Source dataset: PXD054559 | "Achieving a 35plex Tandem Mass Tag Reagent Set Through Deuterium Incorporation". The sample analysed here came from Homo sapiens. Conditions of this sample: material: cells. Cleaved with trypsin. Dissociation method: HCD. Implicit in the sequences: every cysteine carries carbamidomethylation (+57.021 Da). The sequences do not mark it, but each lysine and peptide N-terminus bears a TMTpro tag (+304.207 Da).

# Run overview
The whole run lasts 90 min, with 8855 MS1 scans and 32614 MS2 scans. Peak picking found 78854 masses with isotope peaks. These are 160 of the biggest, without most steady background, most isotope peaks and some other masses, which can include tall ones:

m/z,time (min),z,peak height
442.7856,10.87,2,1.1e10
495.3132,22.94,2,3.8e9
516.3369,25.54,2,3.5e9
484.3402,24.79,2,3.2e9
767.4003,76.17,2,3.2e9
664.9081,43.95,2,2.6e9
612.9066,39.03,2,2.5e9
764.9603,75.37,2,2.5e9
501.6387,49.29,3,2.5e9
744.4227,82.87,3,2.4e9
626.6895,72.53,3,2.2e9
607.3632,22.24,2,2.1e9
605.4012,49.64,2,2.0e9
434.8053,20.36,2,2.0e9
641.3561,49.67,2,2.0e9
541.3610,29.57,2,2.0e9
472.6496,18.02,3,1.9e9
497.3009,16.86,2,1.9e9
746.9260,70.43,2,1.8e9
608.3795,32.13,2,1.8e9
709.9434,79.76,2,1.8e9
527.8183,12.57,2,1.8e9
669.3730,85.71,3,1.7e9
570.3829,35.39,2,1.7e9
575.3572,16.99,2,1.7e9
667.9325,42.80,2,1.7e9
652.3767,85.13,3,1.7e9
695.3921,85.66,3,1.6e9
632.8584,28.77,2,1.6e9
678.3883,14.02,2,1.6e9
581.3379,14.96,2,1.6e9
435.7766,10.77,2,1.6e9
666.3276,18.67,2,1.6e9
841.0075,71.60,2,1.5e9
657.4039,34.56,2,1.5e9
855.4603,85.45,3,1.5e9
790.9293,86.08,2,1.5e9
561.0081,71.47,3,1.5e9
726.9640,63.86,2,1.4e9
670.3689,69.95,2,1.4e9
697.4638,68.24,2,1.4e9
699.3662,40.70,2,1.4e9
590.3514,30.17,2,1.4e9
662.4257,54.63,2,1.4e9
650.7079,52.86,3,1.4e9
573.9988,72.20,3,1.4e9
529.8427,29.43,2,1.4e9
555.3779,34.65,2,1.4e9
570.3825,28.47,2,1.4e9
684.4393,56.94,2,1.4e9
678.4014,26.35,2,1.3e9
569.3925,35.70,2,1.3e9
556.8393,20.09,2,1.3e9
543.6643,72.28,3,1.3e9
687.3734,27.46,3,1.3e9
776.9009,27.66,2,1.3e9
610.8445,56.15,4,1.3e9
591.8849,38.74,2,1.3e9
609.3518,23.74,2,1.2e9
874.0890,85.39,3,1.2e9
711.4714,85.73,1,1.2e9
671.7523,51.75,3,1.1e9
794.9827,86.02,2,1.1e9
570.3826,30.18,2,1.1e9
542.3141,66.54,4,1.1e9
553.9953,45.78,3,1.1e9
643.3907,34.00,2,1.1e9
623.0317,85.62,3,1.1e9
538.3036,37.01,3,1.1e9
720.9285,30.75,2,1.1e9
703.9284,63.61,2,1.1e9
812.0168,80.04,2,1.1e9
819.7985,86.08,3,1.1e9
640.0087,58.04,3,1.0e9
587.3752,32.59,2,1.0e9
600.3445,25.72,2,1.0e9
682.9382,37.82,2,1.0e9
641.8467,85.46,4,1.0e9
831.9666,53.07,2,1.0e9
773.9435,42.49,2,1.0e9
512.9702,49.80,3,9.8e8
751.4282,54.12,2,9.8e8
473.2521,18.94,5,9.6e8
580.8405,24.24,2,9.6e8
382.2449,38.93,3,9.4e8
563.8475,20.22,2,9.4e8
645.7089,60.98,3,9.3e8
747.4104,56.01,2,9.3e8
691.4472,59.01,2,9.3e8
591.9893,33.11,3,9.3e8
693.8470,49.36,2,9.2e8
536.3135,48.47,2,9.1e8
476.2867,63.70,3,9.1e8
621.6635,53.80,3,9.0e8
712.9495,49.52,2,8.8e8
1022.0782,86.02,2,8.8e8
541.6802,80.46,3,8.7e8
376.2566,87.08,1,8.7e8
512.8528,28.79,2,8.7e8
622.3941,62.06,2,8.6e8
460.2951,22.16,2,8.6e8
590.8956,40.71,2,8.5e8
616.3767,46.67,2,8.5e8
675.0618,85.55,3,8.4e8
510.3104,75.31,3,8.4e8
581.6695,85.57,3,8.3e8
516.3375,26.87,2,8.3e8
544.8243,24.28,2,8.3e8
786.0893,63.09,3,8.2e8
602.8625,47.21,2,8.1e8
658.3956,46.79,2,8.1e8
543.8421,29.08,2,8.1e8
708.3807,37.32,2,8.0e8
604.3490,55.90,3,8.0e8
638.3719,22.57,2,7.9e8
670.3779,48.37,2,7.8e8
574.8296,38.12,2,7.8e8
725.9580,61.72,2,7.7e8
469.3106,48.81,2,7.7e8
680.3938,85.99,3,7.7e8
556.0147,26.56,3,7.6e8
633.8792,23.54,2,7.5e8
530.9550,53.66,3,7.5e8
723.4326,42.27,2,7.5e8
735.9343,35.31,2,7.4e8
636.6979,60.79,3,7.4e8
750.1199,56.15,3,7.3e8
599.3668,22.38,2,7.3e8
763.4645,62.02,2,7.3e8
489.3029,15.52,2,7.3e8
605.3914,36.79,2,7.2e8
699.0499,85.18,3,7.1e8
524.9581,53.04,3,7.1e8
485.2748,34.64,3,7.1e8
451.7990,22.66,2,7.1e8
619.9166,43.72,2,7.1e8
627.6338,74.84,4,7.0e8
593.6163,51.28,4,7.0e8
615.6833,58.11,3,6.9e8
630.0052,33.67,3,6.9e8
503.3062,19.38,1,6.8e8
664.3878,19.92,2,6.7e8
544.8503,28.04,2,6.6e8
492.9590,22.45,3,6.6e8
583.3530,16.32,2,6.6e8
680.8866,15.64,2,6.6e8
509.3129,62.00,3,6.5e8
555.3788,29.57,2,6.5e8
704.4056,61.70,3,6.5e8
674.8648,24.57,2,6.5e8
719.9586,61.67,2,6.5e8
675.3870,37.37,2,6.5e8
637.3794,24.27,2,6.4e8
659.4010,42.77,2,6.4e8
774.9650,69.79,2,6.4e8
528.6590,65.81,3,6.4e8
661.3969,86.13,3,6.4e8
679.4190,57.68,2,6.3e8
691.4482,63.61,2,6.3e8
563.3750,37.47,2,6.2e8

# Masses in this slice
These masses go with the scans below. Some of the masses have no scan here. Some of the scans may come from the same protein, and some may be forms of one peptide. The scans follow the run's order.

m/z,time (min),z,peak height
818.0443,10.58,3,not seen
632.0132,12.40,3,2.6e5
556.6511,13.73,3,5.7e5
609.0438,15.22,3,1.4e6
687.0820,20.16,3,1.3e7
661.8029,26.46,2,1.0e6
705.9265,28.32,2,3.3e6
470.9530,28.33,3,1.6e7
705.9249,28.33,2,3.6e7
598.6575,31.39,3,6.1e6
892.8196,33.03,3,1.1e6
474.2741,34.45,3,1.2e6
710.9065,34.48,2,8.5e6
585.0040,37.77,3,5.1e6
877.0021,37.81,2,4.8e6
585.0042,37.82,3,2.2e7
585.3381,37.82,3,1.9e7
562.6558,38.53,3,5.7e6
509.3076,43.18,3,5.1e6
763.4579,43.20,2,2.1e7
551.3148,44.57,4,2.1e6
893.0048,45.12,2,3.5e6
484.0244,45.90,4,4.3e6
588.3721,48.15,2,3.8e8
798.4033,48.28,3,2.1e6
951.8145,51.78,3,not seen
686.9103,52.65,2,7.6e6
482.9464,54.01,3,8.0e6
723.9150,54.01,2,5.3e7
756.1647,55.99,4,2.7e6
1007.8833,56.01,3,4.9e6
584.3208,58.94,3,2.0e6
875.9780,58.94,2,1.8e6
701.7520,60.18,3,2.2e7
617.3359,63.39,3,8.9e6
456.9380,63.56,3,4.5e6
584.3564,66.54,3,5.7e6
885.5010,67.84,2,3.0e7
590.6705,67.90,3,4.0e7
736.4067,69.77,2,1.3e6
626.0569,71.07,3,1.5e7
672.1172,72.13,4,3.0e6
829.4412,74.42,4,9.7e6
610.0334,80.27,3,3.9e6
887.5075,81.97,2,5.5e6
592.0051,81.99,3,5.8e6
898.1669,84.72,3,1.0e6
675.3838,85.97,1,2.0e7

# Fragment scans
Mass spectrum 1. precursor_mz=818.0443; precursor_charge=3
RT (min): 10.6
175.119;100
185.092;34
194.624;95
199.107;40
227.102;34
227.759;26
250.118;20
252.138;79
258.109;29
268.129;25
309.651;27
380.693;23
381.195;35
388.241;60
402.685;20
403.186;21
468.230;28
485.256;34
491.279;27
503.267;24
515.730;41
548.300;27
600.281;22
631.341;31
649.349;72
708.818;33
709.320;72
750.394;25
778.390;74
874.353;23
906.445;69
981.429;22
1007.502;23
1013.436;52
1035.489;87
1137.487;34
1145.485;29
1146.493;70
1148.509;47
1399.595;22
Leading candidate: GEGTEQEPSTTPEADDDGRR via the M+1 peak
Posterior probability: 99%
From: Cleavage and polyadenylation specificity factor subunit 1 (CPSF1, Q10570)
Assigned peaks: 175.12 (y1) | 185.09 (PS internal) | 194.62 (y3 2+) | 199.11 (TP internal) | 227.10 (EP internal) | 252.14 (y4 2+) | 258.11 (EQ internal) | 309.65 (y5 2+) | 388.24 (y3) | 402.69 (y7 2+) | 403.19 (y7 2+ M+1) | 485.26 (y4-H2O) | 491.28 (b2) | 503.27 (y4) | 515.73 (y9 2+) | 548.30 (b3) | 600.28 (y5-H2O) | 631.34 (b4-H2O) | 649.35 (b4) | 708.82 (y13 2+) | 709.32 (y13 2+ M+1) | 750.39 (a5) | 778.39 (b5) | 906.45 (b6) | 1007.50 (a7) | 1013.44 (y9-NH3) | 1035.49 (b7) | 1399.60 (y13-NH3)

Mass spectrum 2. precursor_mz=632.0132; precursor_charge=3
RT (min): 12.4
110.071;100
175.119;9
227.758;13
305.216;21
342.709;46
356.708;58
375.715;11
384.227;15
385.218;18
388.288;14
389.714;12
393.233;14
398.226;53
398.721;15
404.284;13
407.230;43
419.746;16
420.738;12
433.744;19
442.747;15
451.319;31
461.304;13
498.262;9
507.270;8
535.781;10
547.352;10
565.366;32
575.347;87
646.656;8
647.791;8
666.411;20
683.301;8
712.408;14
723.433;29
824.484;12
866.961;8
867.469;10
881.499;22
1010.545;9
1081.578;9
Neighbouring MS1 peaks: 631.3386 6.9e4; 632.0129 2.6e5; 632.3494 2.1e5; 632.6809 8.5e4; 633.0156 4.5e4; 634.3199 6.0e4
Leading candidate: VGNHTAEGTGTNK
Posterior probability: 99%
From: Double-stranded RNA-binding protein Staufen homolog 1 (STAU1, O95793)
Assigned peaks: 110.07 (imm(H)) | 305.22 (whole tag) | 356.71 (b4 2+) | 398.23 (b5-H2O 2+) | 398.72 (b5-NH3 2+) | 404.28 (b1) | 407.23 (b5 2+) | 433.74 (b6-H2O 2+) | 442.75 (b6 2+) | 451.32 (y1) | 461.30 (b2) | 498.26 (b7-H2O 2+) | 507.27 (b7 2+) | 535.78 (b8 2+) | 547.35 (a3) | 565.37 (y2) | 575.35 (b3) | 666.41 (y3) | 712.41 (b4) | 723.43 (y4) | 824.48 (y5) | 867.47 (b6-NH3) | 881.50 (y6) | 1010.55 (y7) | 1081.58 (y8)

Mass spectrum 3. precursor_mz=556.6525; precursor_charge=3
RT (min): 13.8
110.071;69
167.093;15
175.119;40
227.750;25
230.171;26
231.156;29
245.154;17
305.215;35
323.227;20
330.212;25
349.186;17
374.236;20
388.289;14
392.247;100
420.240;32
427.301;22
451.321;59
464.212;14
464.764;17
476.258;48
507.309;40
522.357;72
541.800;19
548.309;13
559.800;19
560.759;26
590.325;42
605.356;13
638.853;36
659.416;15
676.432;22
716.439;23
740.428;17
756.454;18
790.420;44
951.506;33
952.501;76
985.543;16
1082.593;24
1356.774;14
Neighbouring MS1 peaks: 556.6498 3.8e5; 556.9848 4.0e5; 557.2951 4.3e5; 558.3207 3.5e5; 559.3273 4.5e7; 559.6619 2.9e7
Leading candidate: SPPPGPDGHAK
Posterior probability: 99%
From: tRNA (guanine-N(7)-)-methyltransferase non-catalytic subunit WDR4 (WDR4, P57081)
Assigned peaks: 110.07 (imm(H)) | 305.22 (whole tag) | 330.21 (y3 2+) | 349.19 (PPPG internal) | 392.25 (b1) | 451.32 (y1) | 464.21 (PPGPD internal) | 464.76 (y6 2+) | 522.36 (y2) | 541.80 (y8 2+) | 590.33 (y9 2+) | 638.85 (y10 2+) | 659.42 (y3) | 716.44 (y4) | 740.43 (b5) | 952.50 (b7) | 985.54 (y7) | 1082.59 (y8)

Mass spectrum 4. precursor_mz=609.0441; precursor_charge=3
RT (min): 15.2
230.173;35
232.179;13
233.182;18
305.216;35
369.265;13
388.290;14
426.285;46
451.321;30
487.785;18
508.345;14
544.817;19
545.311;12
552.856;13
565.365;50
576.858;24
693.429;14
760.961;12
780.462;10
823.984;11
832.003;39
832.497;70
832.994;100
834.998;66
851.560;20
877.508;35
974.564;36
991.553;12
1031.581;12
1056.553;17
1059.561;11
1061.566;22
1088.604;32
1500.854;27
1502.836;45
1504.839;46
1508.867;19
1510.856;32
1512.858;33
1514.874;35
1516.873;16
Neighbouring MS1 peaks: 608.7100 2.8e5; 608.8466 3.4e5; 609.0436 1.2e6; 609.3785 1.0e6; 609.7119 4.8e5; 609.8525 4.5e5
Leading candidate: KGGPPSQGGK
Posterior probability: 99%
From: Ribosome biogenesis regulatory protein homolog (RRS1, Q15050)
Assigned peaks: 305.22 (whole tag) | 369.27 (b1 2+) | 426.29 (b3 2+) | 451.32 (y1) | 487.79 (y7 2+) | 508.35 (y2) | 565.37 (y3) | 693.43 (y4) | 780.46 (y5) | 851.56 (b3) | 877.51 (y6) | 974.56 (y7) | 1031.58 (y8) | 1088.60 (y9)

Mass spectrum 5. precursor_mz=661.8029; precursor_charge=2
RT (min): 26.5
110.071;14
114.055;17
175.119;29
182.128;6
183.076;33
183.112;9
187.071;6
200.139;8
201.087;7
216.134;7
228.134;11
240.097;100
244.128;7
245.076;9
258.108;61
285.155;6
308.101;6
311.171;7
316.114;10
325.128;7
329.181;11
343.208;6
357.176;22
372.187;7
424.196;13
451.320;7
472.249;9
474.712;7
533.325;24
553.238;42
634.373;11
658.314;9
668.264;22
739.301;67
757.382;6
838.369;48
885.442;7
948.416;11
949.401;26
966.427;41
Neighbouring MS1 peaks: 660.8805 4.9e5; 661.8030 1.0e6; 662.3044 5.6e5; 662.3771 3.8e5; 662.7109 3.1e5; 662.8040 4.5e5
Leading candidate: unassigned

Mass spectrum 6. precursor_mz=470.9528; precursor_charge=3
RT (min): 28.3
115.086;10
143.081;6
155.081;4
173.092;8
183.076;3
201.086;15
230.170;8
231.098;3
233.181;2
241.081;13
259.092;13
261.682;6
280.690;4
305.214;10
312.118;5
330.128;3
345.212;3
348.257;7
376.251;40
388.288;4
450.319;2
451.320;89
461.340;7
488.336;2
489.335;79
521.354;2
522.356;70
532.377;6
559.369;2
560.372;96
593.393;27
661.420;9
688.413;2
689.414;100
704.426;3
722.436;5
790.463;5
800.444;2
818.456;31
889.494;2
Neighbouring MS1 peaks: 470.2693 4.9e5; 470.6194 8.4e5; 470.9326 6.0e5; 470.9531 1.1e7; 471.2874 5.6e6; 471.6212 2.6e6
Leading candidate: ALAEEAAK
Posterior probability: 99%
From: Laminin subunit gamma-1 (LAMC1, P11047)
Assigned peaks: 115.09 (AA-CO internal) | 143.08 (AA internal) | 173.09 (AE-CO internal) | 183.08 (AE-H2O internal) | 201.09 (AE internal) | 231.10 (EE-CO internal) | 241.08 (EE-H2O internal) | 259.09 (EE internal) | 261.68 (y2 2+) | 305.21 (whole tag) | 312.12 (AEE-H2O internal) | 330.13 (AEE internal) | 348.26 (a1) | 376.25 (b1) | 451.32 (y1) | 461.34 (a2) | 489.34 (b2) | 522.36 (y2) | 532.38 (a3) | 560.37 (b3) | 593.39 (y3) | 661.42 (a4) | 689.41 (b4) | 704.43 (y4-H2O) | 722.44 (y4) | 790.46 (a5) | 800.44 (b5-H2O) | 818.46 (b5) | 889.49 (b6)

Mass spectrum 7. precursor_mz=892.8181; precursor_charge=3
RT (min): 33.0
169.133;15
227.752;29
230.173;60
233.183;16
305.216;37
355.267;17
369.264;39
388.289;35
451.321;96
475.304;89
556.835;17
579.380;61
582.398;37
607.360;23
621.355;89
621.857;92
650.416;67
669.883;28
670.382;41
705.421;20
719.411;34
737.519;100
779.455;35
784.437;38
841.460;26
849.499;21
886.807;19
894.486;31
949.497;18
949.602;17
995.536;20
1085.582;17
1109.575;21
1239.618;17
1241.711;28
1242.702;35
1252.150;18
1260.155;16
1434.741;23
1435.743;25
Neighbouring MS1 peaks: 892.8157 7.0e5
Leading candidate: KPDYEPVENTDEAQK via the M+1 peak
Posterior probability: 75%
Competing matches: something else (prob. 25%)
From: ADP-ribosylation factor GTPase-activating protein 3 (ARFGAP3, Q9NP61), if the peptide is right
Assigned peaks: 305.22 (whole tag) | 369.26 (b1 2+) | 451.32 (y1) | 475.30 (b3 2+) | 556.84 (b4 2+) | 579.38 (y2) | 621.36 (b5 2+) | 621.86 (b5 2+ M+1) | 650.42 (y3) | 669.88 (b6 2+) | 670.38 (b6 2+ M+1) | 719.41 (b7 2+) | 737.52 (b1) | 779.46 (y4) | 886.81 (prec-NH3 3+) | 894.49 (y5) | 949.60 (b3) | 995.54 (y6) | 1109.58 (y7) | 1241.71 (b5) | 1434.74 (y10) | 1435.74 (y10 M+1)

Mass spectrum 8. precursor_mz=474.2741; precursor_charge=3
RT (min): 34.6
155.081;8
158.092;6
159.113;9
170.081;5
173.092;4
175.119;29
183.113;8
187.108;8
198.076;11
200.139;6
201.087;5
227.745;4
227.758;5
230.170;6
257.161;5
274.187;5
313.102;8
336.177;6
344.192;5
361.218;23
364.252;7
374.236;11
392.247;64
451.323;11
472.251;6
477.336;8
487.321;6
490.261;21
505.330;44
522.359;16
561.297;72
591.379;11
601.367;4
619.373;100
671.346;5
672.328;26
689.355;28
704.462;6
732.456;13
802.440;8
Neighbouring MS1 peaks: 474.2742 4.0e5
Leading candidate: SLNLQAESVR
Posterior probability: 99%
From: Tyrosine-protein phosphatase non-receptor type 13 (PTPN13, Q12923)
Assigned peaks: 158.09 (y1-NH3) | 159.11 (SV-CO internal) | 173.09 (AE-CO internal) | 175.12 (y1) | 187.11 (SV internal) | 201.09 (AE internal) | 257.16 (y2-NH3) | 274.19 (y2) | 336.18 (y6-H2O 2+) | 344.19 (y3-NH3) | 361.22 (y3) | 364.25 (a1) | 392.25 (b1) | 472.25 (y4-H2O) | 477.34 (a2) | 487.32 (b2-H2O) | 490.26 (y4) | 505.33 (b2) | 561.30 (y5) | 591.38 (a3) | 601.37 (b3-H2O) | 619.37 (b3) | 671.35 (y6-H2O) | 672.33 (y6-NH3) | 689.36 (y6) | 704.46 (a4) | 732.46 (b4) | 802.44 (y7)

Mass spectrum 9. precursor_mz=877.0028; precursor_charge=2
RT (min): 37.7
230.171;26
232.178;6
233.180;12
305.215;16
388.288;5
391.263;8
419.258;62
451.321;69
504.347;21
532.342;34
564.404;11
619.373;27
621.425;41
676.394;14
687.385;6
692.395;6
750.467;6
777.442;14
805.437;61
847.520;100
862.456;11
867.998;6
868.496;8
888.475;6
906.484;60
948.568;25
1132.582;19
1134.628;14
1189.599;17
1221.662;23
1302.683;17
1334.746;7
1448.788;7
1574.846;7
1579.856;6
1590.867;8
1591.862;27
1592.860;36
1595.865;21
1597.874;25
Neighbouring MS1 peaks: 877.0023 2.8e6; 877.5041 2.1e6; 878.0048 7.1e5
Leading candidate: NISGETPEGIK
Posterior probability: 99%
From: HMG box transcription factor BBX (BBX, Q8WY36)
Assigned peaks: 305.22 (whole tag) | 391.26 (a1) | 419.26 (b1) | 451.32 (y1) | 504.35 (a2) | 532.34 (b2) | 564.40 (y2) | 619.37 (b3) | 621.43 (y3) | 676.39 (b4) | 750.47 (y4) | 777.44 (a5) | 805.44 (b5) | 847.52 (y5) | 868.00 (prec-H2O 2+) | 868.50 (prec-NH3 2+) | 888.48 (b6-H2O) | 906.48 (b6) | 948.57 (y6) | 1132.58 (b8) | 1134.63 (y8) | 1189.60 (b9) | 1221.66 (y9) | 1302.68 (b10) | 1334.75 (y10)

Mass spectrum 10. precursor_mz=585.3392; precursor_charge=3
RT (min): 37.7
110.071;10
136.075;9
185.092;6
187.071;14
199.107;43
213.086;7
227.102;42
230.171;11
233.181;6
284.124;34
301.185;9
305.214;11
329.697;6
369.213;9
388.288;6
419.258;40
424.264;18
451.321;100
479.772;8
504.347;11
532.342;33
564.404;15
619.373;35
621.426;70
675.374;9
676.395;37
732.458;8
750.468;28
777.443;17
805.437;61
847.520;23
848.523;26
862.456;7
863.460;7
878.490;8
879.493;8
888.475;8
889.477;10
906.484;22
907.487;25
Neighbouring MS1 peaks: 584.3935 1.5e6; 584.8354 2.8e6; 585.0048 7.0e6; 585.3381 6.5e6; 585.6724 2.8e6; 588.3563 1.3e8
Leading candidate: NISGETPEGIK via the M+1 peak
Posterior probability: 99%
From: HMG box transcription factor BBX (BBX, Q8WY36)
Assigned peaks: 187.07 (GE internal) | 199.11 (TP internal) | 227.10 (PE internal) | 284.12 (PEG internal) | 305.21 (whole tag) | 419.26 (b1) | 424.26 (y5 2+) | 451.32 (y1) | 504.35 (a2) | 532.34 (b2) | 564.40 (y2) | 619.37 (b3) | 621.43 (y3) | 676.40 (b4) | 732.46 (y4-H2O) | 750.47 (y4) | 777.44 (a5) | 805.44 (b5) | 847.52 (y5) | 848.52 (y5 M+1) | 878.49 (a6) | 879.49 (a6 M+1) | 888.48 (b6-H2O) | 889.48 (b6-H2O M+1) | 906.48 (b6) | 907.49 (b6 M+1)

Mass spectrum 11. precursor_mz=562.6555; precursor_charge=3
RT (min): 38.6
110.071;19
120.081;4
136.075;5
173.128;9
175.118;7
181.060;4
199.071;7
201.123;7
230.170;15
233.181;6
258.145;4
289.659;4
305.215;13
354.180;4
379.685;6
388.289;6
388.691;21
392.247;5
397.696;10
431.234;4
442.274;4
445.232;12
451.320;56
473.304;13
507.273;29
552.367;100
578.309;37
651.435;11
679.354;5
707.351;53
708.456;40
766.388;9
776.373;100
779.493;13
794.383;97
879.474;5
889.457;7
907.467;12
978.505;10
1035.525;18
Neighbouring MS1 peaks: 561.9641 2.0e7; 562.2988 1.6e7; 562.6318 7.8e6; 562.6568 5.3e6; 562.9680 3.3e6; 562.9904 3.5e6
Leading candidate: SDAESLAGVTK
Posterior probability: 99%
From: Tyrosine-protein phosphatase non-receptor type 13 (PTPN13, Q12923)
Assigned peaks: 173.13 (SL-CO internal) | 201.12 (SL internal) | 258.15 (GVT internal) | 305.22 (whole tag) | 392.25 (b1) | 451.32 (y1) | 507.27 (b2) | 552.37 (y2) | 578.31 (b3) | 651.44 (y3) | 679.35 (a4) | 707.35 (b4) | 708.46 (y4) | 766.39 (a5) | 776.37 (b5-H2O) | 779.49 (y5) | 794.38 (b5) | 879.47 (a6) | 889.46 (b6-H2O) | 907.47 (b6) | 978.51 (b7) | 1035.53 (b8)

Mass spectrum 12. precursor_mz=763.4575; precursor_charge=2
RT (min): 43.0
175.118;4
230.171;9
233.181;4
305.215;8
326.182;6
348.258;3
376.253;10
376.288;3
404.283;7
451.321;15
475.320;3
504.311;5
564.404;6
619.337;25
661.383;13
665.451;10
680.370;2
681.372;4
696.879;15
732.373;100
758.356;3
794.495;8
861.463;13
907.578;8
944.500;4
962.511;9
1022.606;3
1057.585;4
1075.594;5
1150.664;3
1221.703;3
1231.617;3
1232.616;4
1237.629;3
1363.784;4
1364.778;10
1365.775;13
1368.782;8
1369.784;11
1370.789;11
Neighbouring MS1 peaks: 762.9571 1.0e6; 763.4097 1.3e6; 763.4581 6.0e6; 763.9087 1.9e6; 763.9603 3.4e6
Leading candidate: AQDIETLK
Posterior probability: 99%
From: Transcription elongation factor SPT6 (SUPT6H, Q7KZ85)
Assigned peaks: 305.22 (whole tag) | 348.26 (a1) | 376.25 (b1) | 451.32 (y1) | 504.31 (b2) | 564.40 (y2) | 619.34 (b3) | 665.45 (y3) | 794.50 (y4) | 861.46 (b5) | 907.58 (y5) | 944.50 (b6-H2O) | 962.51 (b6) | 1022.61 (y6) | 1057.59 (b7-H2O) | 1075.59 (b7) | 1150.66 (y7)

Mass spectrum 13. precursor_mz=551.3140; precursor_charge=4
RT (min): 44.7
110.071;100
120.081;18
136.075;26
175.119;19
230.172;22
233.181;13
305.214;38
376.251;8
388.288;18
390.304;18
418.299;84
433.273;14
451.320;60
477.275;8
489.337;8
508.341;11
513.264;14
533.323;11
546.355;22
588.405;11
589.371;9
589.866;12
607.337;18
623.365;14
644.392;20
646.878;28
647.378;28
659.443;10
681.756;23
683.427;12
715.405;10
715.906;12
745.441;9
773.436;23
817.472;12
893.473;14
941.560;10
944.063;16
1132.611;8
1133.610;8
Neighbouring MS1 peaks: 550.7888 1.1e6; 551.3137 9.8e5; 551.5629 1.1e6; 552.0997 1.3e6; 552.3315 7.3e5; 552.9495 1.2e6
Leading candidate: IPEEHDLESQIRK
Posterior probability: 99%
From: Regulatory-associated protein of mTOR (RPTOR, Q8N122)
Assigned peaks: 110.07 (imm(H)) | 305.21 (whole tag) | 390.30 (a1) | 418.30 (b1) | 451.32 (y1) | 477.28 (y9 3+) | 513.26 (b6 2+) | 589.37 (y7 2+) | 644.39 (b3) | 646.88 (y8 2+) | 647.38 (y8 2+ M+1) | 715.41 (y9 2+) | 715.91 (y9 2+ M+1) | 745.44 (a4) | 773.44 (b4)

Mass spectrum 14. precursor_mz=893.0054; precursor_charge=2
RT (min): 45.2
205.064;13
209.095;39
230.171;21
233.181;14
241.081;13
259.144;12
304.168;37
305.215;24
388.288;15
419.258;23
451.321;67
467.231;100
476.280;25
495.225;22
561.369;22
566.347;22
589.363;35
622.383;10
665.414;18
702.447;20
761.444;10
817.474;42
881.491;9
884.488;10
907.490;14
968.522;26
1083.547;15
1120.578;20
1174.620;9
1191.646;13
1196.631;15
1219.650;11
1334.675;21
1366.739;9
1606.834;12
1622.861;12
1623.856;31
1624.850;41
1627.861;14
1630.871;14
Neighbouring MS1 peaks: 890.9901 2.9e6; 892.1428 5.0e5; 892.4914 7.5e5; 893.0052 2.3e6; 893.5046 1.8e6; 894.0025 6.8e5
Leading candidate: NGILDSSEVDK
Posterior probability: 90%
From: Diacylglycerol kinase alpha (DGKA, P23743)
Assigned peaks: 305.22 (whole tag) | 419.26 (b1) | 451.32 (y1) | 476.28 (b2) | 561.37 (a3) | 566.35 (y2) | 589.36 (b3) | 665.41 (y3) | 702.45 (b4) | 817.47 (b5) | 881.49 (y5) | 884.49 (prec-NH3 2+) | 968.52 (y6) | 1083.55 (y7) | 1120.58 (b8) | 1191.65 (a9) | 1196.63 (y8) | 1219.65 (b9) | 1334.68 (b10) | 1366.74 (y10)

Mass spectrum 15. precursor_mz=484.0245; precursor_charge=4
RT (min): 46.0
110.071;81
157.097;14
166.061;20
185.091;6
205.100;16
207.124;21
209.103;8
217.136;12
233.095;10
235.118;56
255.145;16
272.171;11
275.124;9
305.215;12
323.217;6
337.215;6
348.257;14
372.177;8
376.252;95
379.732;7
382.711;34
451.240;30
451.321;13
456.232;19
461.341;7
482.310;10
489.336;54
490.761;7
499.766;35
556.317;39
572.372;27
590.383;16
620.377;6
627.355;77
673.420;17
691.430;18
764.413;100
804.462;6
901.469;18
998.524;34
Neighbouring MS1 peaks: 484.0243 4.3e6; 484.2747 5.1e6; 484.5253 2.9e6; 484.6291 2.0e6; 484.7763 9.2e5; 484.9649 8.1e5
Leading candidate: ALTTMLPHHAGLNPR
Posterior probability: 99%
From: Cleavage and polyadenylation specificity factor subunit 1 (CPSF1, Q10570)
Assigned peaks: 110.07 (imm(H)) | 205.10 (TM-CO internal) | 207.12 (PH-CO internal) | 209.10 (HA internal) | 233.10 (TM internal) | 235.12 (PH internal) | 255.15 (y2-NH3) | 272.17 (y2) | 275.12 (HH internal) | 305.22 (whole tag) | 348.26 (a1) | 372.18 (PHH internal) | 376.25 (b1) | 382.71 (y7 2+) | 451.24 (y8 2+) | 461.34 (a2) | 489.34 (b2) | 499.77 (y9 2+) | 556.32 (y5) | 572.37 (b3-H2O) | 590.38 (b3) | 627.36 (y6) | 673.42 (b4-H2O) | 691.43 (b4) | 764.41 (y7) | 804.46 (b5-H2O) | 901.47 (y8) | 998.52 (y9)

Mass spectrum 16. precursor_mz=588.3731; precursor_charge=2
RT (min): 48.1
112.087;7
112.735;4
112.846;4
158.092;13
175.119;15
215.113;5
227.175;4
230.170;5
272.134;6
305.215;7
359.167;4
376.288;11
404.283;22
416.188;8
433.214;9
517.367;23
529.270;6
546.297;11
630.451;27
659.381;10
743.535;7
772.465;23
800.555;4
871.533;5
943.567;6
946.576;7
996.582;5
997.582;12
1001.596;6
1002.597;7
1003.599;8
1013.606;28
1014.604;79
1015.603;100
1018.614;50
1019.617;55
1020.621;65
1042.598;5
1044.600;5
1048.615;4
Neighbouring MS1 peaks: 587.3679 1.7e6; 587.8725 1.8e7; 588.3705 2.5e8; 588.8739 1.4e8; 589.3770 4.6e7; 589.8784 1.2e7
Leading candidate: VLIIGSGGR
Posterior probability: 99%
From: Trifunctional purine biosynthetic protein adenosine-3 (GART, P22102)
Assigned peaks: 112.09 (imm(R-NH3)) | 158.09 (y1-NH3) | 175.12 (y1) | 215.11 (y2-NH3) | 272.13 (y3-NH3) | 305.22 (whole tag) | 359.17 (y4-NH3) | 376.29 (a1) | 404.28 (b1) | 416.19 (y5-NH3) | 433.21 (y5) | 517.37 (b2) | 529.27 (y6-NH3) | 546.30 (y6) | 630.45 (b3) | 659.38 (y7) | 743.54 (b4) | 772.47 (y8) | 800.56 (b5)

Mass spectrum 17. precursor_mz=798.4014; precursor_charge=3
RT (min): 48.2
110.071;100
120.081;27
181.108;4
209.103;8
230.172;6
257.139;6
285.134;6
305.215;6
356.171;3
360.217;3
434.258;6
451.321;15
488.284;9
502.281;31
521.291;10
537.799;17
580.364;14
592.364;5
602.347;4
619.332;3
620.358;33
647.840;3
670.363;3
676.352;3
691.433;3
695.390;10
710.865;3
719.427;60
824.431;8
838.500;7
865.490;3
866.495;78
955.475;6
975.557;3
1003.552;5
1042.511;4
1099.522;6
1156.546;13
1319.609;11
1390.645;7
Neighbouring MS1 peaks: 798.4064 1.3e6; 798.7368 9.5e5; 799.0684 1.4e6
Leading candidate: ESVVFHAYGGSMEDEK
Posterior probability: 99%
From: Serine/threonine-protein kinase RIO3 (RIOK3, O14730)
Assigned peaks: 110.07 (imm(H)) | 120.08 (imm(F)) | 181.11 (HA-CO internal) | 209.10 (HA internal) | 257.14 (FH-CO internal) | 285.13 (FH internal) | 305.22 (whole tag) | 356.17 (FHA internal) | 434.26 (b1) | 451.32 (y1) | 502.28 (b6 2+) | 521.29 (b2) | 537.80 (b7 2+) | 580.36 (y2) | 592.36 (a3) | 602.35 (b3-H2O) | 619.33 (b8 2+) | 620.36 (b3) | 647.84 (b9 2+) | 676.35 (b10 2+) | 691.43 (a4) | 695.39 (y3) | 710.87 (b11-H2O 2+) | 719.43 (b4) | 824.43 (y4) | 838.50 (a5) | 866.50 (b5) | 955.48 (y5) | 975.56 (a6) | 1003.55 (b6) | 1042.51 (y6) | 1099.52 (y7) | 1156.55 (y8) | 1319.61 (y9) | 1390.65 (y10)

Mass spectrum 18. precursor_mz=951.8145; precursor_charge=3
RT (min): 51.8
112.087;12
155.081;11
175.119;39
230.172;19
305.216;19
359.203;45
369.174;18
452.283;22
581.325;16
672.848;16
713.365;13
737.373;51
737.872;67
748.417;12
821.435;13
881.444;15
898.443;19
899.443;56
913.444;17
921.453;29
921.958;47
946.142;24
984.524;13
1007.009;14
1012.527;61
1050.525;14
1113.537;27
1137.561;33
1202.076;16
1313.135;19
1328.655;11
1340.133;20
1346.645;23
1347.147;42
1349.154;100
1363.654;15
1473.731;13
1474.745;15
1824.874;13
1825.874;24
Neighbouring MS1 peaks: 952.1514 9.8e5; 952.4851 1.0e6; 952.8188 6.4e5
Leading candidate: FESSSGLPGVDETLSQGQSQRPSR
Posterior probability: 90%
From: Tyrosine-protein phosphatase non-receptor type 13 (PTPN13, Q12923)
Assigned peaks: 112.09 (imm(R-NH3)) | 155.08 (PG internal) | 175.12 (y1) | 305.22 (whole tag) | 359.20 (y3) | 369.17 (PGVD internal) | 452.28 (b1) | 581.33 (b2) | 672.85 (y12 2+) | 713.37 (y6-NH3) | 737.37 (y13 2+) | 737.87 (y13 2+ M+1) | 898.44 (y8-NH3) | 899.44 (b6) | 921.45 (y17 2+) | 921.96 (y17 2+ M+1) | 946.14 (prec-NH3 3+) | 1012.53 (b7) | 1113.54 (y10-NH3) | 1473.73 (y13) | 1474.75 (y13 M+1) | 1824.87 (y17-NH3) | 1825.87 (y17-NH3 M+1)

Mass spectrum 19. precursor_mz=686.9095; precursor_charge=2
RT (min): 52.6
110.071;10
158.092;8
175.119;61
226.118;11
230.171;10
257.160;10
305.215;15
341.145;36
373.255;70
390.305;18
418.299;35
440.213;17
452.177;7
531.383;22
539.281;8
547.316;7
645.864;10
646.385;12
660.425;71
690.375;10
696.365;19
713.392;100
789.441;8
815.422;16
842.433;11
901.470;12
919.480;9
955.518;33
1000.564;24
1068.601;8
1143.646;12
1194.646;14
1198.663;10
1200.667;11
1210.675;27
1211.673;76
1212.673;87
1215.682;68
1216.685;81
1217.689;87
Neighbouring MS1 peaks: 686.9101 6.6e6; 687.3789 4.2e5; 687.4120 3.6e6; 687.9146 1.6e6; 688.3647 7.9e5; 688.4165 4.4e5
Leading candidate: ILEPQDVVR
Posterior probability: 99%
From: UbiA prenyltransferase domain-containing protein 1 (UBIAD1, Q9Y5Z9)
Assigned peaks: 158.09 (y1-NH3) | 175.12 (y1) | 226.12 (PQ internal) | 257.16 (y2-NH3) | 305.22 (whole tag) | 341.15 (PQD internal) | 373.26 (y3) | 390.31 (a1) | 418.30 (b1) | 440.21 (PQDV internal) | 531.38 (b2) | 539.28 (PQDVV internal) | 660.43 (b3) | 696.37 (y6-NH3) | 713.39 (y6) | 842.43 (y7) | 955.52 (y8) | 1000.56 (b6)

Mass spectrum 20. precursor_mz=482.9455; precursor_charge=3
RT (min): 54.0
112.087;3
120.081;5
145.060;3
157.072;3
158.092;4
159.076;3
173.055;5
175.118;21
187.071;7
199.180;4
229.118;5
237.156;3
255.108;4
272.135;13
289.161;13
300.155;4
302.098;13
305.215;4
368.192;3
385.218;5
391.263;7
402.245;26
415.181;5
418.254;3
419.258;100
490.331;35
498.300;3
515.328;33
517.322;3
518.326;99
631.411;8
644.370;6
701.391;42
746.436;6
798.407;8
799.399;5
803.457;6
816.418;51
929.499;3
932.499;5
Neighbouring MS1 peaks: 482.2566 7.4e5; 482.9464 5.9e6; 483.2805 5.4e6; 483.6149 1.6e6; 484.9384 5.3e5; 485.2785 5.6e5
Leading candidate: NVLDGELLNR
Posterior probability: 99%
From: Cleavage and polyadenylation specificity factor subunit 1 (CPSF1, Q10570)
Assigned peaks: 112.09 (imm(R-NH3)) | 145.06 (DG-CO internal) | 158.09 (y1-NH3) | 159.08 (GE-CO internal) | 173.06 (DG internal) | 175.12 (y1) | 187.07 (GE internal) | 229.12 (LD internal) | 272.14 (y2-NH3) | 289.16 (y2) | 300.16 (GEL internal) | 302.10 (DGE internal) | 305.22 (whole tag) | 385.22 (y3-NH3) | 391.26 (a1) | 402.25 (y3) | 415.18 (LDGE internal) | 419.26 (b1) | 490.33 (a2) | 498.30 (y4-NH3) | 515.33 (y4) | 518.33 (b2) | 631.41 (b3) | 644.37 (y5) | 701.39 (y6) | 746.44 (b4) | 798.41 (y7-H2O) | 799.40 (y7-NH3) | 803.46 (b5) | 816.42 (y7) | 929.50 (y8) | 932.50 (b6)

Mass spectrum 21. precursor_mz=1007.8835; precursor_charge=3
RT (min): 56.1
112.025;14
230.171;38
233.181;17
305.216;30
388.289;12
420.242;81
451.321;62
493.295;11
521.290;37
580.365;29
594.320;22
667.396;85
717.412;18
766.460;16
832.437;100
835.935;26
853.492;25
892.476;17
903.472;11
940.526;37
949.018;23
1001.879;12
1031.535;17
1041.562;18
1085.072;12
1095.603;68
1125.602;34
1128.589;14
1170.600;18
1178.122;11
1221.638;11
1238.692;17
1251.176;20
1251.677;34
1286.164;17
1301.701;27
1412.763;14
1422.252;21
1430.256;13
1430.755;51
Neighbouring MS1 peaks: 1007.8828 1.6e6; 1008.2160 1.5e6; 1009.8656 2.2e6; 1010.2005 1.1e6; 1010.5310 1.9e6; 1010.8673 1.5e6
Leading candidate: DTPVDAQRPIGSEILGQSSVSEK
Posterior probability: 99%
From: WD repeat-containing protein 47 (WDR47, O94967)
Assigned peaks: 305.22 (whole tag) | 420.24 (b1) | 451.32 (y1) | 493.30 (a2) | 521.29 (b2) | 580.37 (y2) | 594.32 (b8 2+) | 667.40 (y3) | 717.41 (b4) | 766.46 (y4) | 832.44 (b5) | 835.94 (b13 2+) | 853.49 (y5) | 892.48 (b14 2+) | 903.47 (b6) | 940.53 (y6) | 949.02 (b15 2+) | 1001.88 (prec-H2O 3+) | 1031.54 (b7) | 1041.56 (b17 2+) | 1085.07 (b18 2+) | 1095.60 (y18 2+) | 1125.60 (y8) | 1128.59 (b19 2+) | 1170.60 (b8-NH3) | 1178.12 (b20 2+) | 1221.64 (b21 2+) | 1238.69 (y9) | 1251.18 (y21 2+) | 1251.68 (y21 2+ M+1) | 1286.16 (b22 2+) | 1301.70 (y22 2+)

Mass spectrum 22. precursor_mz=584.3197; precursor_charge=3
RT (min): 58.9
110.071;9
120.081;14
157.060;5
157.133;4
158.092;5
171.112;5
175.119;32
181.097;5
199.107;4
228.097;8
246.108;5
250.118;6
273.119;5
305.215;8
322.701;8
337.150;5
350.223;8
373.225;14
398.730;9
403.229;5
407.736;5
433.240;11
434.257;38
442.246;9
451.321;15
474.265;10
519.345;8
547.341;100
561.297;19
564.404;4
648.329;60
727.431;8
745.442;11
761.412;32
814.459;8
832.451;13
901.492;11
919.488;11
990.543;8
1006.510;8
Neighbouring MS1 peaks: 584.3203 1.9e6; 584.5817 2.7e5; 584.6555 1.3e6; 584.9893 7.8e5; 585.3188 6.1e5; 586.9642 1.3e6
Leading candidate: ELPTSSAISSALDR
Posterior probability: 99%
From: Tyrosine-protein phosphatase non-receptor type 13 (PTPN13, Q12923)
Assigned peaks: 158.09 (y1-NH3) | 171.11 (PT-CO internal) | 175.12 (y1) | 181.10 (PT-H2O internal) | 199.11 (PT internal) | 228.10 (SSA-H2O internal) | 246.11 (SSA internal) | 273.12 (y2-NH3) | 305.22 (whole tag) | 403.23 (y3) | 434.26 (b1) | 474.27 (y4) | 519.35 (a2) | 547.34 (b2) | 561.30 (y5) | 648.33 (y6) | 727.43 (b4-H2O) | 745.44 (b4) | 761.41 (y7) | 814.46 (b5-H2O) | 832.45 (y8) | 901.49 (b6-H2O) | 990.54 (b7) | 1006.51 (y10)

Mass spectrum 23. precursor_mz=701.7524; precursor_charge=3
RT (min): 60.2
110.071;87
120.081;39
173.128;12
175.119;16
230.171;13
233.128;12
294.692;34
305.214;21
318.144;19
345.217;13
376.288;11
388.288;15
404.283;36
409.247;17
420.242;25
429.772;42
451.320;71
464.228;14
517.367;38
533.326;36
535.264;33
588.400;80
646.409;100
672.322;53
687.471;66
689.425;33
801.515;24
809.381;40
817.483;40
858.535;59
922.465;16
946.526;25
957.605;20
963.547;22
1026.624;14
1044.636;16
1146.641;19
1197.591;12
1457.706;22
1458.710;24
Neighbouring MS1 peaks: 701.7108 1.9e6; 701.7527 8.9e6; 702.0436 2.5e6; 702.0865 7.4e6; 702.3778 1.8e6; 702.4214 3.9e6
Leading candidate: VLAVNGVSLEGATHK
Posterior probability: 99%
From: Tyrosine-protein phosphatase non-receptor type 13 (PTPN13, Q12923)
Assigned peaks: 110.07 (imm(H)) | 294.69 (y2 2+) | 305.21 (whole tag) | 345.22 (y3 2+) | 376.29 (a1) | 404.28 (b1) | 409.25 (y5 2+) | 451.32 (y1) | 517.37 (b2) | 588.40 (b3) | 687.47 (b4) | 689.43 (y3) | 801.52 (b5) | 817.48 (y5) | 858.54 (b6) | 946.53 (y6) | 957.61 (b7) | 1026.62 (b8-H2O) | 1044.64 (b8) | 1146.64 (y8)

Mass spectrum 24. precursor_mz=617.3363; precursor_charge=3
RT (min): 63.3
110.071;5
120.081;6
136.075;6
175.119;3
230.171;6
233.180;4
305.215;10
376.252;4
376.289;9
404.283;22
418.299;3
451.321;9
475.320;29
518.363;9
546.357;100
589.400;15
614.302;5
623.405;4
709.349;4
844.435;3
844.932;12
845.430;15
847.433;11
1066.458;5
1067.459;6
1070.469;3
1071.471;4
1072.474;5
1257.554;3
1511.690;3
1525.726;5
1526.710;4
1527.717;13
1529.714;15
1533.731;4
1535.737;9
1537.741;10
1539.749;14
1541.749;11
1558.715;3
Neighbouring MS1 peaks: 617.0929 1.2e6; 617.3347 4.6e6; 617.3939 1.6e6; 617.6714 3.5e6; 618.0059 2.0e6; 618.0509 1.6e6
Leading candidate: AAYFGIYDTAK plus a sodium ion in place of a proton (+21.982 Da), site not determined
Posterior probability: 35%
Competing matches: something else (prob. 65%)
From: ADP/ATP translocase 2 (SLC25A5, P05141), if the peptide is right
Assigned peaks: 120.08 (imm(F)) | 136.08 (imm(Y)) | 305.22 (whole tag) | 376.25 (b1) | 451.32 (y1) | 623.41 (y3)

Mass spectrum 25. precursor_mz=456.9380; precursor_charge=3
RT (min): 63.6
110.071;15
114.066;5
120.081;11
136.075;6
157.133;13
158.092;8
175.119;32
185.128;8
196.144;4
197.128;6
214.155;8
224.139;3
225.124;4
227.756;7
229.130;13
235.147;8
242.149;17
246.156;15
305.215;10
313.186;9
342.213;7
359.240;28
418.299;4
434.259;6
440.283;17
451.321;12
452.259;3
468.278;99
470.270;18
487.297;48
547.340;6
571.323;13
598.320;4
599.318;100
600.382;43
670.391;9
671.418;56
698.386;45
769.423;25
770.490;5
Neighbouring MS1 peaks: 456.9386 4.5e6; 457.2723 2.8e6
Leading candidate: YMVALQIAR
Posterior probability: 99%
From: Transcription elongation factor SPT6 (SUPT6H, Q7KZ85)
Assigned peaks: 136.08 (imm(Y)) | 157.13 (AL-CO internal) | 158.09 (y1-NH3) | 175.12 (y1) | 185.13 (AL internal) | 214.16 (LQ-CO internal) | 229.13 (y2-NH3) | 242.15 (LQ internal) | 246.16 (y2) | 305.22 (whole tag) | 313.19 (ALQ internal) | 342.21 (y3-NH3) | 359.24 (y3) | 440.28 (a1) | 468.28 (b1) | 470.27 (y4-NH3) | 487.30 (y4) | 571.32 (a2) | 599.32 (b2) | 600.38 (y5) | 670.39 (a3) | 671.42 (y6) | 698.39 (b3) | 769.42 (b4) | 770.49 (y7)

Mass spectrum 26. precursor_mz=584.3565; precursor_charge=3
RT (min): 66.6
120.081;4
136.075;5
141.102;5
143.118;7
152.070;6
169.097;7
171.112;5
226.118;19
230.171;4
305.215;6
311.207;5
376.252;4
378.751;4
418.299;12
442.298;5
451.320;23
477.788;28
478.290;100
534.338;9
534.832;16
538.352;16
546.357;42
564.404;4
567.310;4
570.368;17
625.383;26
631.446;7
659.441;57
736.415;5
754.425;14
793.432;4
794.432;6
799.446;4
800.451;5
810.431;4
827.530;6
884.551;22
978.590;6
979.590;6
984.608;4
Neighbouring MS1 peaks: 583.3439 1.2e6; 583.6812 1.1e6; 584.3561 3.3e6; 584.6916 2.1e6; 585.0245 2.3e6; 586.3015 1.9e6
Leading candidate: LQLPAGLESSK
Posterior probability: 99%
From: Protein FAM171A1 (FAM171A1, Q5VUB5)
Assigned peaks: 141.10 (PA-CO internal) | 143.12 (GL-CO internal) | 169.10 (PA internal) | 171.11 (GL internal) | 226.12 (PAG internal) | 305.22 (whole tag) | 418.30 (b1) | 451.32 (y1) | 538.35 (y2) | 546.36 (b2) | 625.38 (y3) | 631.45 (a3) | 659.44 (b3) | 736.42 (y4-H2O) | 754.43 (y4) | 827.53 (b5) | 884.55 (b6)

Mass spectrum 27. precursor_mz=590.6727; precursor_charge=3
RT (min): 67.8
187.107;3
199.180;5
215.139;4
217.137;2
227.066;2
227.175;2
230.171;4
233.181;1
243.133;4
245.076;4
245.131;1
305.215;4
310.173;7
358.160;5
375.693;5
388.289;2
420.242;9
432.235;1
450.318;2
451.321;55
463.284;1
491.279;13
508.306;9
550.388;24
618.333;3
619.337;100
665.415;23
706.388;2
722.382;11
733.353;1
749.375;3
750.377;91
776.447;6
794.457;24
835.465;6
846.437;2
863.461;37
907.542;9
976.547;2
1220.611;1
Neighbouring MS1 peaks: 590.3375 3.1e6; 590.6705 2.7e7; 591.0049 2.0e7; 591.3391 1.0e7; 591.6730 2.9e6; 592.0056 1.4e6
Leading candidate: DAQMLIEDVK
Posterior probability: 99%
From: Transcription elongation factor SPT6 (SUPT6H, Q7KZ85)
Assigned peaks: 199.18 (LI-CO internal) | 215.14 (IE-CO internal) | 217.14 (ML-CO internal) | 227.07 (ED-H2O internal) | 227.18 (LI internal) | 243.13 (IE internal) | 245.08 (ED internal) | 245.13 (ML internal) | 305.22 (whole tag) | 358.16 (IED internal) | 420.24 (b1) | 451.32 (y1) | 463.28 (a2) | 491.28 (b2) | 550.39 (y2) | 619.34 (b3) | 665.42 (y3) | 722.38 (a4) | 733.35 (b4-NH3) | 750.38 (b4) | 776.45 (y4-H2O) | 794.46 (y4) | 835.47 (a5) | 846.44 (b5-NH3) | 863.46 (b5) | 907.54 (y5) | 976.55 (b6) | 1220.61 (b8)

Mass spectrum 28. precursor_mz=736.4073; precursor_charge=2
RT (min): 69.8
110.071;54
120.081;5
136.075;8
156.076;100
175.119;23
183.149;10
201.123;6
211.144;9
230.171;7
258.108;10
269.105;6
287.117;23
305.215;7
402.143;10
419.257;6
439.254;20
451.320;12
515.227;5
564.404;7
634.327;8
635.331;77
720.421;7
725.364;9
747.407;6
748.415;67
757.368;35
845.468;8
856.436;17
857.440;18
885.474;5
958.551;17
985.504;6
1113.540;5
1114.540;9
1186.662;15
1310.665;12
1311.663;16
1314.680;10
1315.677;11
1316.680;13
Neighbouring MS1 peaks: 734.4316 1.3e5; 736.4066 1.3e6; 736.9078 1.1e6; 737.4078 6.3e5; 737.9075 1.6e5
Leading candidate: GMVYMVQALR
Posterior probability: 60%
Competing matches: something else (prob. 40%)
From: Glucose-fructose oxidoreductase domain-containing protein 2 (GFOD2, Q3B7J2), if the peptide is right
Assigned peaks: 136.08 (imm(Y)) | 175.12 (y1) | 305.22 (whole tag) | 985.50 (b6)

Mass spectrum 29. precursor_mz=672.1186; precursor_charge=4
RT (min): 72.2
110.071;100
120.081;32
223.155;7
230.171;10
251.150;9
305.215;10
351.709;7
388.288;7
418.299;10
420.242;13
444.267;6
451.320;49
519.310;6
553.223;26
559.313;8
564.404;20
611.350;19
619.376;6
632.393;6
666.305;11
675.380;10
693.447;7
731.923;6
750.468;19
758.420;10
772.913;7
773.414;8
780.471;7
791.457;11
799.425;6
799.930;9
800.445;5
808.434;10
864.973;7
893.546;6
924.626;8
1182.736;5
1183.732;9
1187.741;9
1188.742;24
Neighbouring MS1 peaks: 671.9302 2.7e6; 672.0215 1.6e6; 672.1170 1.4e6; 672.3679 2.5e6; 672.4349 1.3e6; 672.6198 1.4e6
Leading candidate: ISNTAISISDHTALAQFCK
Posterior probability: 99%
From: Trifunctional purine biosynthetic protein adenosine-3 (GART, P22102)
Assigned peaks: 110.07 (imm(H)) | 120.08 (imm(F)) | 305.22 (whole tag) | 418.30 (b1) | 451.32 (y1) | 611.35 (y2) | 619.38 (b3) | 758.42 (y3) | 772.91 (b12 2+) | 773.41 (b12 2+ M+1) | 791.46 (b5) | 799.43 (b13-H2O 2+) | 799.93 (b13-H2O 2+ M+1) | 808.43 (b13 2+) | 864.97 (b14 2+)

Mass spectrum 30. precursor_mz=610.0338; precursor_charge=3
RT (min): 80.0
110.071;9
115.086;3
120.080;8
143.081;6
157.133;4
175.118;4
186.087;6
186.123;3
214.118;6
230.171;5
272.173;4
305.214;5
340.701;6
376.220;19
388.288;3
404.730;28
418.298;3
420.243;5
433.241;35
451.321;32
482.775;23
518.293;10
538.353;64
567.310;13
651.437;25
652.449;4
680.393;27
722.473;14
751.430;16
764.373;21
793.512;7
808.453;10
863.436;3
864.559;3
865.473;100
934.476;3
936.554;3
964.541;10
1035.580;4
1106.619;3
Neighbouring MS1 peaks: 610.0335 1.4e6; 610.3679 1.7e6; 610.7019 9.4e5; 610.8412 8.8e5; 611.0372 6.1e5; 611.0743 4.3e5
Leading candidate: DFLAGGVAAAISK
Posterior probability: 99%
From: ADP/ATP translocase 2 (SLC25A5, P05141)
Assigned peaks: 115.09 (AA-CO internal) | 120.08 (imm(F)) | 143.08 (AA internal) | 186.09 (AGG internal) | 214.12 (GGV internal) | 305.21 (whole tag) | 420.24 (b1) | 451.32 (y1) | 538.35 (y2) | 567.31 (b2) | 651.44 (y3) | 680.39 (b3) | 722.47 (y4) | 751.43 (b4) | 793.51 (y5) | 808.45 (b5) | 865.47 (b6) | 936.55 (a7) | 964.54 (b7) | 1035.58 (b8) | 1106.62 (b9)

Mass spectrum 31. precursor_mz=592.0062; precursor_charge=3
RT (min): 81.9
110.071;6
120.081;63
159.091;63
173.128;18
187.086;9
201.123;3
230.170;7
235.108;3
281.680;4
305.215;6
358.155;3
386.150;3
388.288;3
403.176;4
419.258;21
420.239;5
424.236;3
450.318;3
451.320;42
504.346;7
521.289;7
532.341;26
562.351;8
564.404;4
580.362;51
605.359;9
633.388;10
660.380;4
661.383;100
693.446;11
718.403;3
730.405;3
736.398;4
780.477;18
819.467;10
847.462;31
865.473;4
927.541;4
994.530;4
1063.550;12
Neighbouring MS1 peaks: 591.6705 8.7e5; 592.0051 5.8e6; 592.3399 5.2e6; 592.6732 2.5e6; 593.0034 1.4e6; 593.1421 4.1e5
Leading candidate: NIEWFSIEK
Posterior probability: 99%
From: m7GpppN-mRNA hydrolase (DCP2, Q8IU60)
Assigned peaks: 120.08 (imm(F)) | 159.09 (imm(W)) | 173.13 (SI-CO internal) | 201.12 (SI internal) | 235.11 (FS internal) | 281.68 (y2-H2O 2+) | 305.22 (whole tag) | 419.26 (b1) | 451.32 (y1) | 504.35 (a2) | 532.34 (b2) | 562.35 (y2-H2O) | 580.36 (y2) | 633.39 (a3) | 661.38 (b3) | 693.45 (y3) | 780.48 (y4) | 819.47 (a4) | 847.46 (b4) | 927.54 (y5) | 994.53 (b5) | 1063.55 (b6-H2O)

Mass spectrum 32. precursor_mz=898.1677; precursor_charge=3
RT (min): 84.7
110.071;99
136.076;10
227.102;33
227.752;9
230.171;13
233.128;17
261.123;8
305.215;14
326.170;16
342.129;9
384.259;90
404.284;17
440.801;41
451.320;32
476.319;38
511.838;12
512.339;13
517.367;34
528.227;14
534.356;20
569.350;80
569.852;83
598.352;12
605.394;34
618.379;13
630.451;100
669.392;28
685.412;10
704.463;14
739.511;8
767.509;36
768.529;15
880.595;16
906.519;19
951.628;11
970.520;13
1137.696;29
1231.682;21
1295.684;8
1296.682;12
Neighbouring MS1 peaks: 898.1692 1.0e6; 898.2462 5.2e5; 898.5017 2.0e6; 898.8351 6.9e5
Leading candidate: VLLHLAADPYPEVSDVAM[Oxidation]K
Posterior probability: 99%
From: Regulatory-associated protein of mTOR (RPTOR, Q8N122)
Assigned peaks: 110.07 (imm(H)) | 136.08 (imm(Y)) | 227.10 (PE internal) | 233.13 (PY-CO internal) | 261.12 (PY internal) | 305.22 (whole tag) | 326.17 (PEV internal) | 384.26 (b4 2+) | 404.28 (b1) | 440.80 (b5 2+) | 451.32 (y1) | 476.32 (b6 2+) | 511.84 (b7 2+) | 512.34 (b7 2+ M+1) | 517.37 (b2) | 528.23 (PEVSD internal) | 534.36 (y2-CH4SO) | 569.35 (b8 2+) | 569.85 (b8 2+ M+1) | 598.35 (y2) | 605.39 (y3-CH4SO) | 630.45 (b3) | 669.39 (y3) | 704.46 (y4-CH4SO) | 739.51 (a4) | 767.51 (b4) | 880.60 (b5) | 906.52 (y6-CH4SO) | 951.63 (b6) | 970.52 (y6) | 1137.70 (b8) | 1231.68 (y9-CH4SO) | 1295.68 (y9) | 1296.68 (y9 M+1)

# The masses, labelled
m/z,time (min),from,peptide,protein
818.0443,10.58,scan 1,GEGTEQEPSTTPEADDDGRR via the M+1 peak,CPSF1
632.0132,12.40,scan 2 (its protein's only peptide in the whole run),VGNHTAEGTGTNK,STAU1 (rests on one peptide)
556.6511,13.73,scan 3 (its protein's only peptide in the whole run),SPPPGPDGHAK,WDR4 (rests on one peptide)
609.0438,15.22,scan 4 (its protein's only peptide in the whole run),KGGPPSQGGK,RRS1 (rests on one peptide)
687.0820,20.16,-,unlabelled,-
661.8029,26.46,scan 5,unlabelled,-
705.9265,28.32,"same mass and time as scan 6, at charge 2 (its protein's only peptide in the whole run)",ALAEEAAK,LAMC1 (rests on one peptide)
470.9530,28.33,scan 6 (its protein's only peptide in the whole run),ALAEEAAK,LAMC1 (rests on one peptide)
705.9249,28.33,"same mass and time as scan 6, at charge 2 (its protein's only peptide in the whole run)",ALAEEAAK,LAMC1 (rests on one peptide)
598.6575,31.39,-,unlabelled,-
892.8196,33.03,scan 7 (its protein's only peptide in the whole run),KPDYEPVENTDEAQK via the M+1 peak (uncertain),"ARFGAP3, if the peptide is right (rests on one peptide)"
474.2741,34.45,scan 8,SLNLQAESVR,PTPN13
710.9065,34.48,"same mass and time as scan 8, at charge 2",SLNLQAESVR,PTPN13
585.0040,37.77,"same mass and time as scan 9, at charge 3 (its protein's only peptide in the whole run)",NISGETPEGIK,BBX (rests on one peptide)
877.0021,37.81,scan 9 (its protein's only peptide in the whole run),NISGETPEGIK,BBX (rests on one peptide)
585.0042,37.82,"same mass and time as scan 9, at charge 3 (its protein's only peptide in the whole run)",NISGETPEGIK,BBX (rests on one peptide)
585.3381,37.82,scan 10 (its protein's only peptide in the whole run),NISGETPEGIK via the M+1 peak,BBX (rests on one peptide)
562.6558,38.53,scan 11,SDAESLAGVTK,PTPN13
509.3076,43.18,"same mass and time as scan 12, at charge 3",AQDIETLK,SUPT6H
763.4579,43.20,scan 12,AQDIETLK,SUPT6H
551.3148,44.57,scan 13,IPEEHDLESQIRK,RPTOR
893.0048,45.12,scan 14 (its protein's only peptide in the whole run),NGILDSSEVDK,DGKA (rests on one peptide)
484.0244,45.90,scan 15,ALTTMLPHHAGLNPR,CPSF1
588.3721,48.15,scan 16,VLIIGSGGR,GART
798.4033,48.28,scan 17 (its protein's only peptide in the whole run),ESVVFHAYGGSMEDEK,RIOK3 (rests on one peptide)
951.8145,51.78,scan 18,FESSSGLPGVDETLSQGQSQRPSR,PTPN13
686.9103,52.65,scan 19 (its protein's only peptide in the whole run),ILEPQDVVR,UBIAD1 (rests on one peptide)
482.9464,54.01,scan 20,NVLDGELLNR,CPSF1
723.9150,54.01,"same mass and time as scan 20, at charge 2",NVLDGELLNR,CPSF1
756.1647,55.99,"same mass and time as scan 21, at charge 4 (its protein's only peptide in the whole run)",DTPVDAQRPIGSEILGQSSVSEK,WDR47 (rests on one peptide)
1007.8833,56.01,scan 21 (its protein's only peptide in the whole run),DTPVDAQRPIGSEILGQSSVSEK,WDR47 (rests on one peptide)
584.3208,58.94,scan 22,ELPTSSAISSALDR,PTPN13
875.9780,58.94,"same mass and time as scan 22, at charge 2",ELPTSSAISSALDR,PTPN13
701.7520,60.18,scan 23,VLAVNGVSLEGATHK,PTPN13
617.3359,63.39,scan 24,"AAYFGIYDTAK and a sodium ion in place of a proton (+21.982 Da), position not fixed by the fragments (only a guess)","SLC25A5, if the peptide is right"
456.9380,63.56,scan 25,YMVALQIAR,SUPT6H
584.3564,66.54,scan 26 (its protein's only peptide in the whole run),LQLPAGLESSK,FAM171A1 (rests on one peptide)
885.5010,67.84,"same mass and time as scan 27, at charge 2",DAQMLIEDVK,SUPT6H
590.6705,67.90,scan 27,DAQMLIEDVK,SUPT6H
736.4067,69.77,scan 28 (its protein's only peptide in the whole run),GMVYMVQALR (uncertain),"GFOD2, if the peptide is right (rests on one peptide)"
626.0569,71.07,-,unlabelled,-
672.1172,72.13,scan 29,ISNTAISISDHTALAQFCK,GART
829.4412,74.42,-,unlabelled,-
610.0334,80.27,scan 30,DFLAGGVAAAISK,SLC25A5
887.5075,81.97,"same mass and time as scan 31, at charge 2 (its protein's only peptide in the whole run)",NIEWFSIEK,DCP2 (rests on one peptide)
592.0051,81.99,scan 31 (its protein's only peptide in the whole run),NIEWFSIEK,DCP2 (rests on one peptide)
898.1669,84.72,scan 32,VLLHLAADPYPEVSDVAM[Oxidation]K,RPTOR
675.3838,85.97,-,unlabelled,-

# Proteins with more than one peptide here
- Scans 1, 15 and 20: 3 peptides of Cleavage and polyadenylation specificity factor subunit 1 (CPSF1, Q10570). These scans cover residues 552-571, 1365-1379 and 1397-1406 of its 1443 residues.
- Scans 8, 11, 18, 22 and 23: 5 peptides of Tyrosine-protein phosphatase non-receptor type 13 (PTPN13, Q12923). These scans cover residues 367-380, 440-463, 890-899, 1010-1020 and 1418-1432 of its 2485 residues.
- Scans 12, 25 and 27: 3 peptides of Transcription elongation factor SPT6 (SUPT6H, Q7KZ85). These scans cover residues 590-598, 830-837 and 856-865 of its 1726 residues.
- Scans 13 and 32: 2 peptides of Regulatory-associated protein of mTOR (RPTOR, Q8N122). These scans cover residues 814-832 and 974-986 of its 1335 residues.
- Scans 16 and 29: 2 peptides of Trifunctional purine biosynthetic protein adenosine-3 (GART, P22102). These scans cover residues 5-13 and 45-63 of its 1010 residues.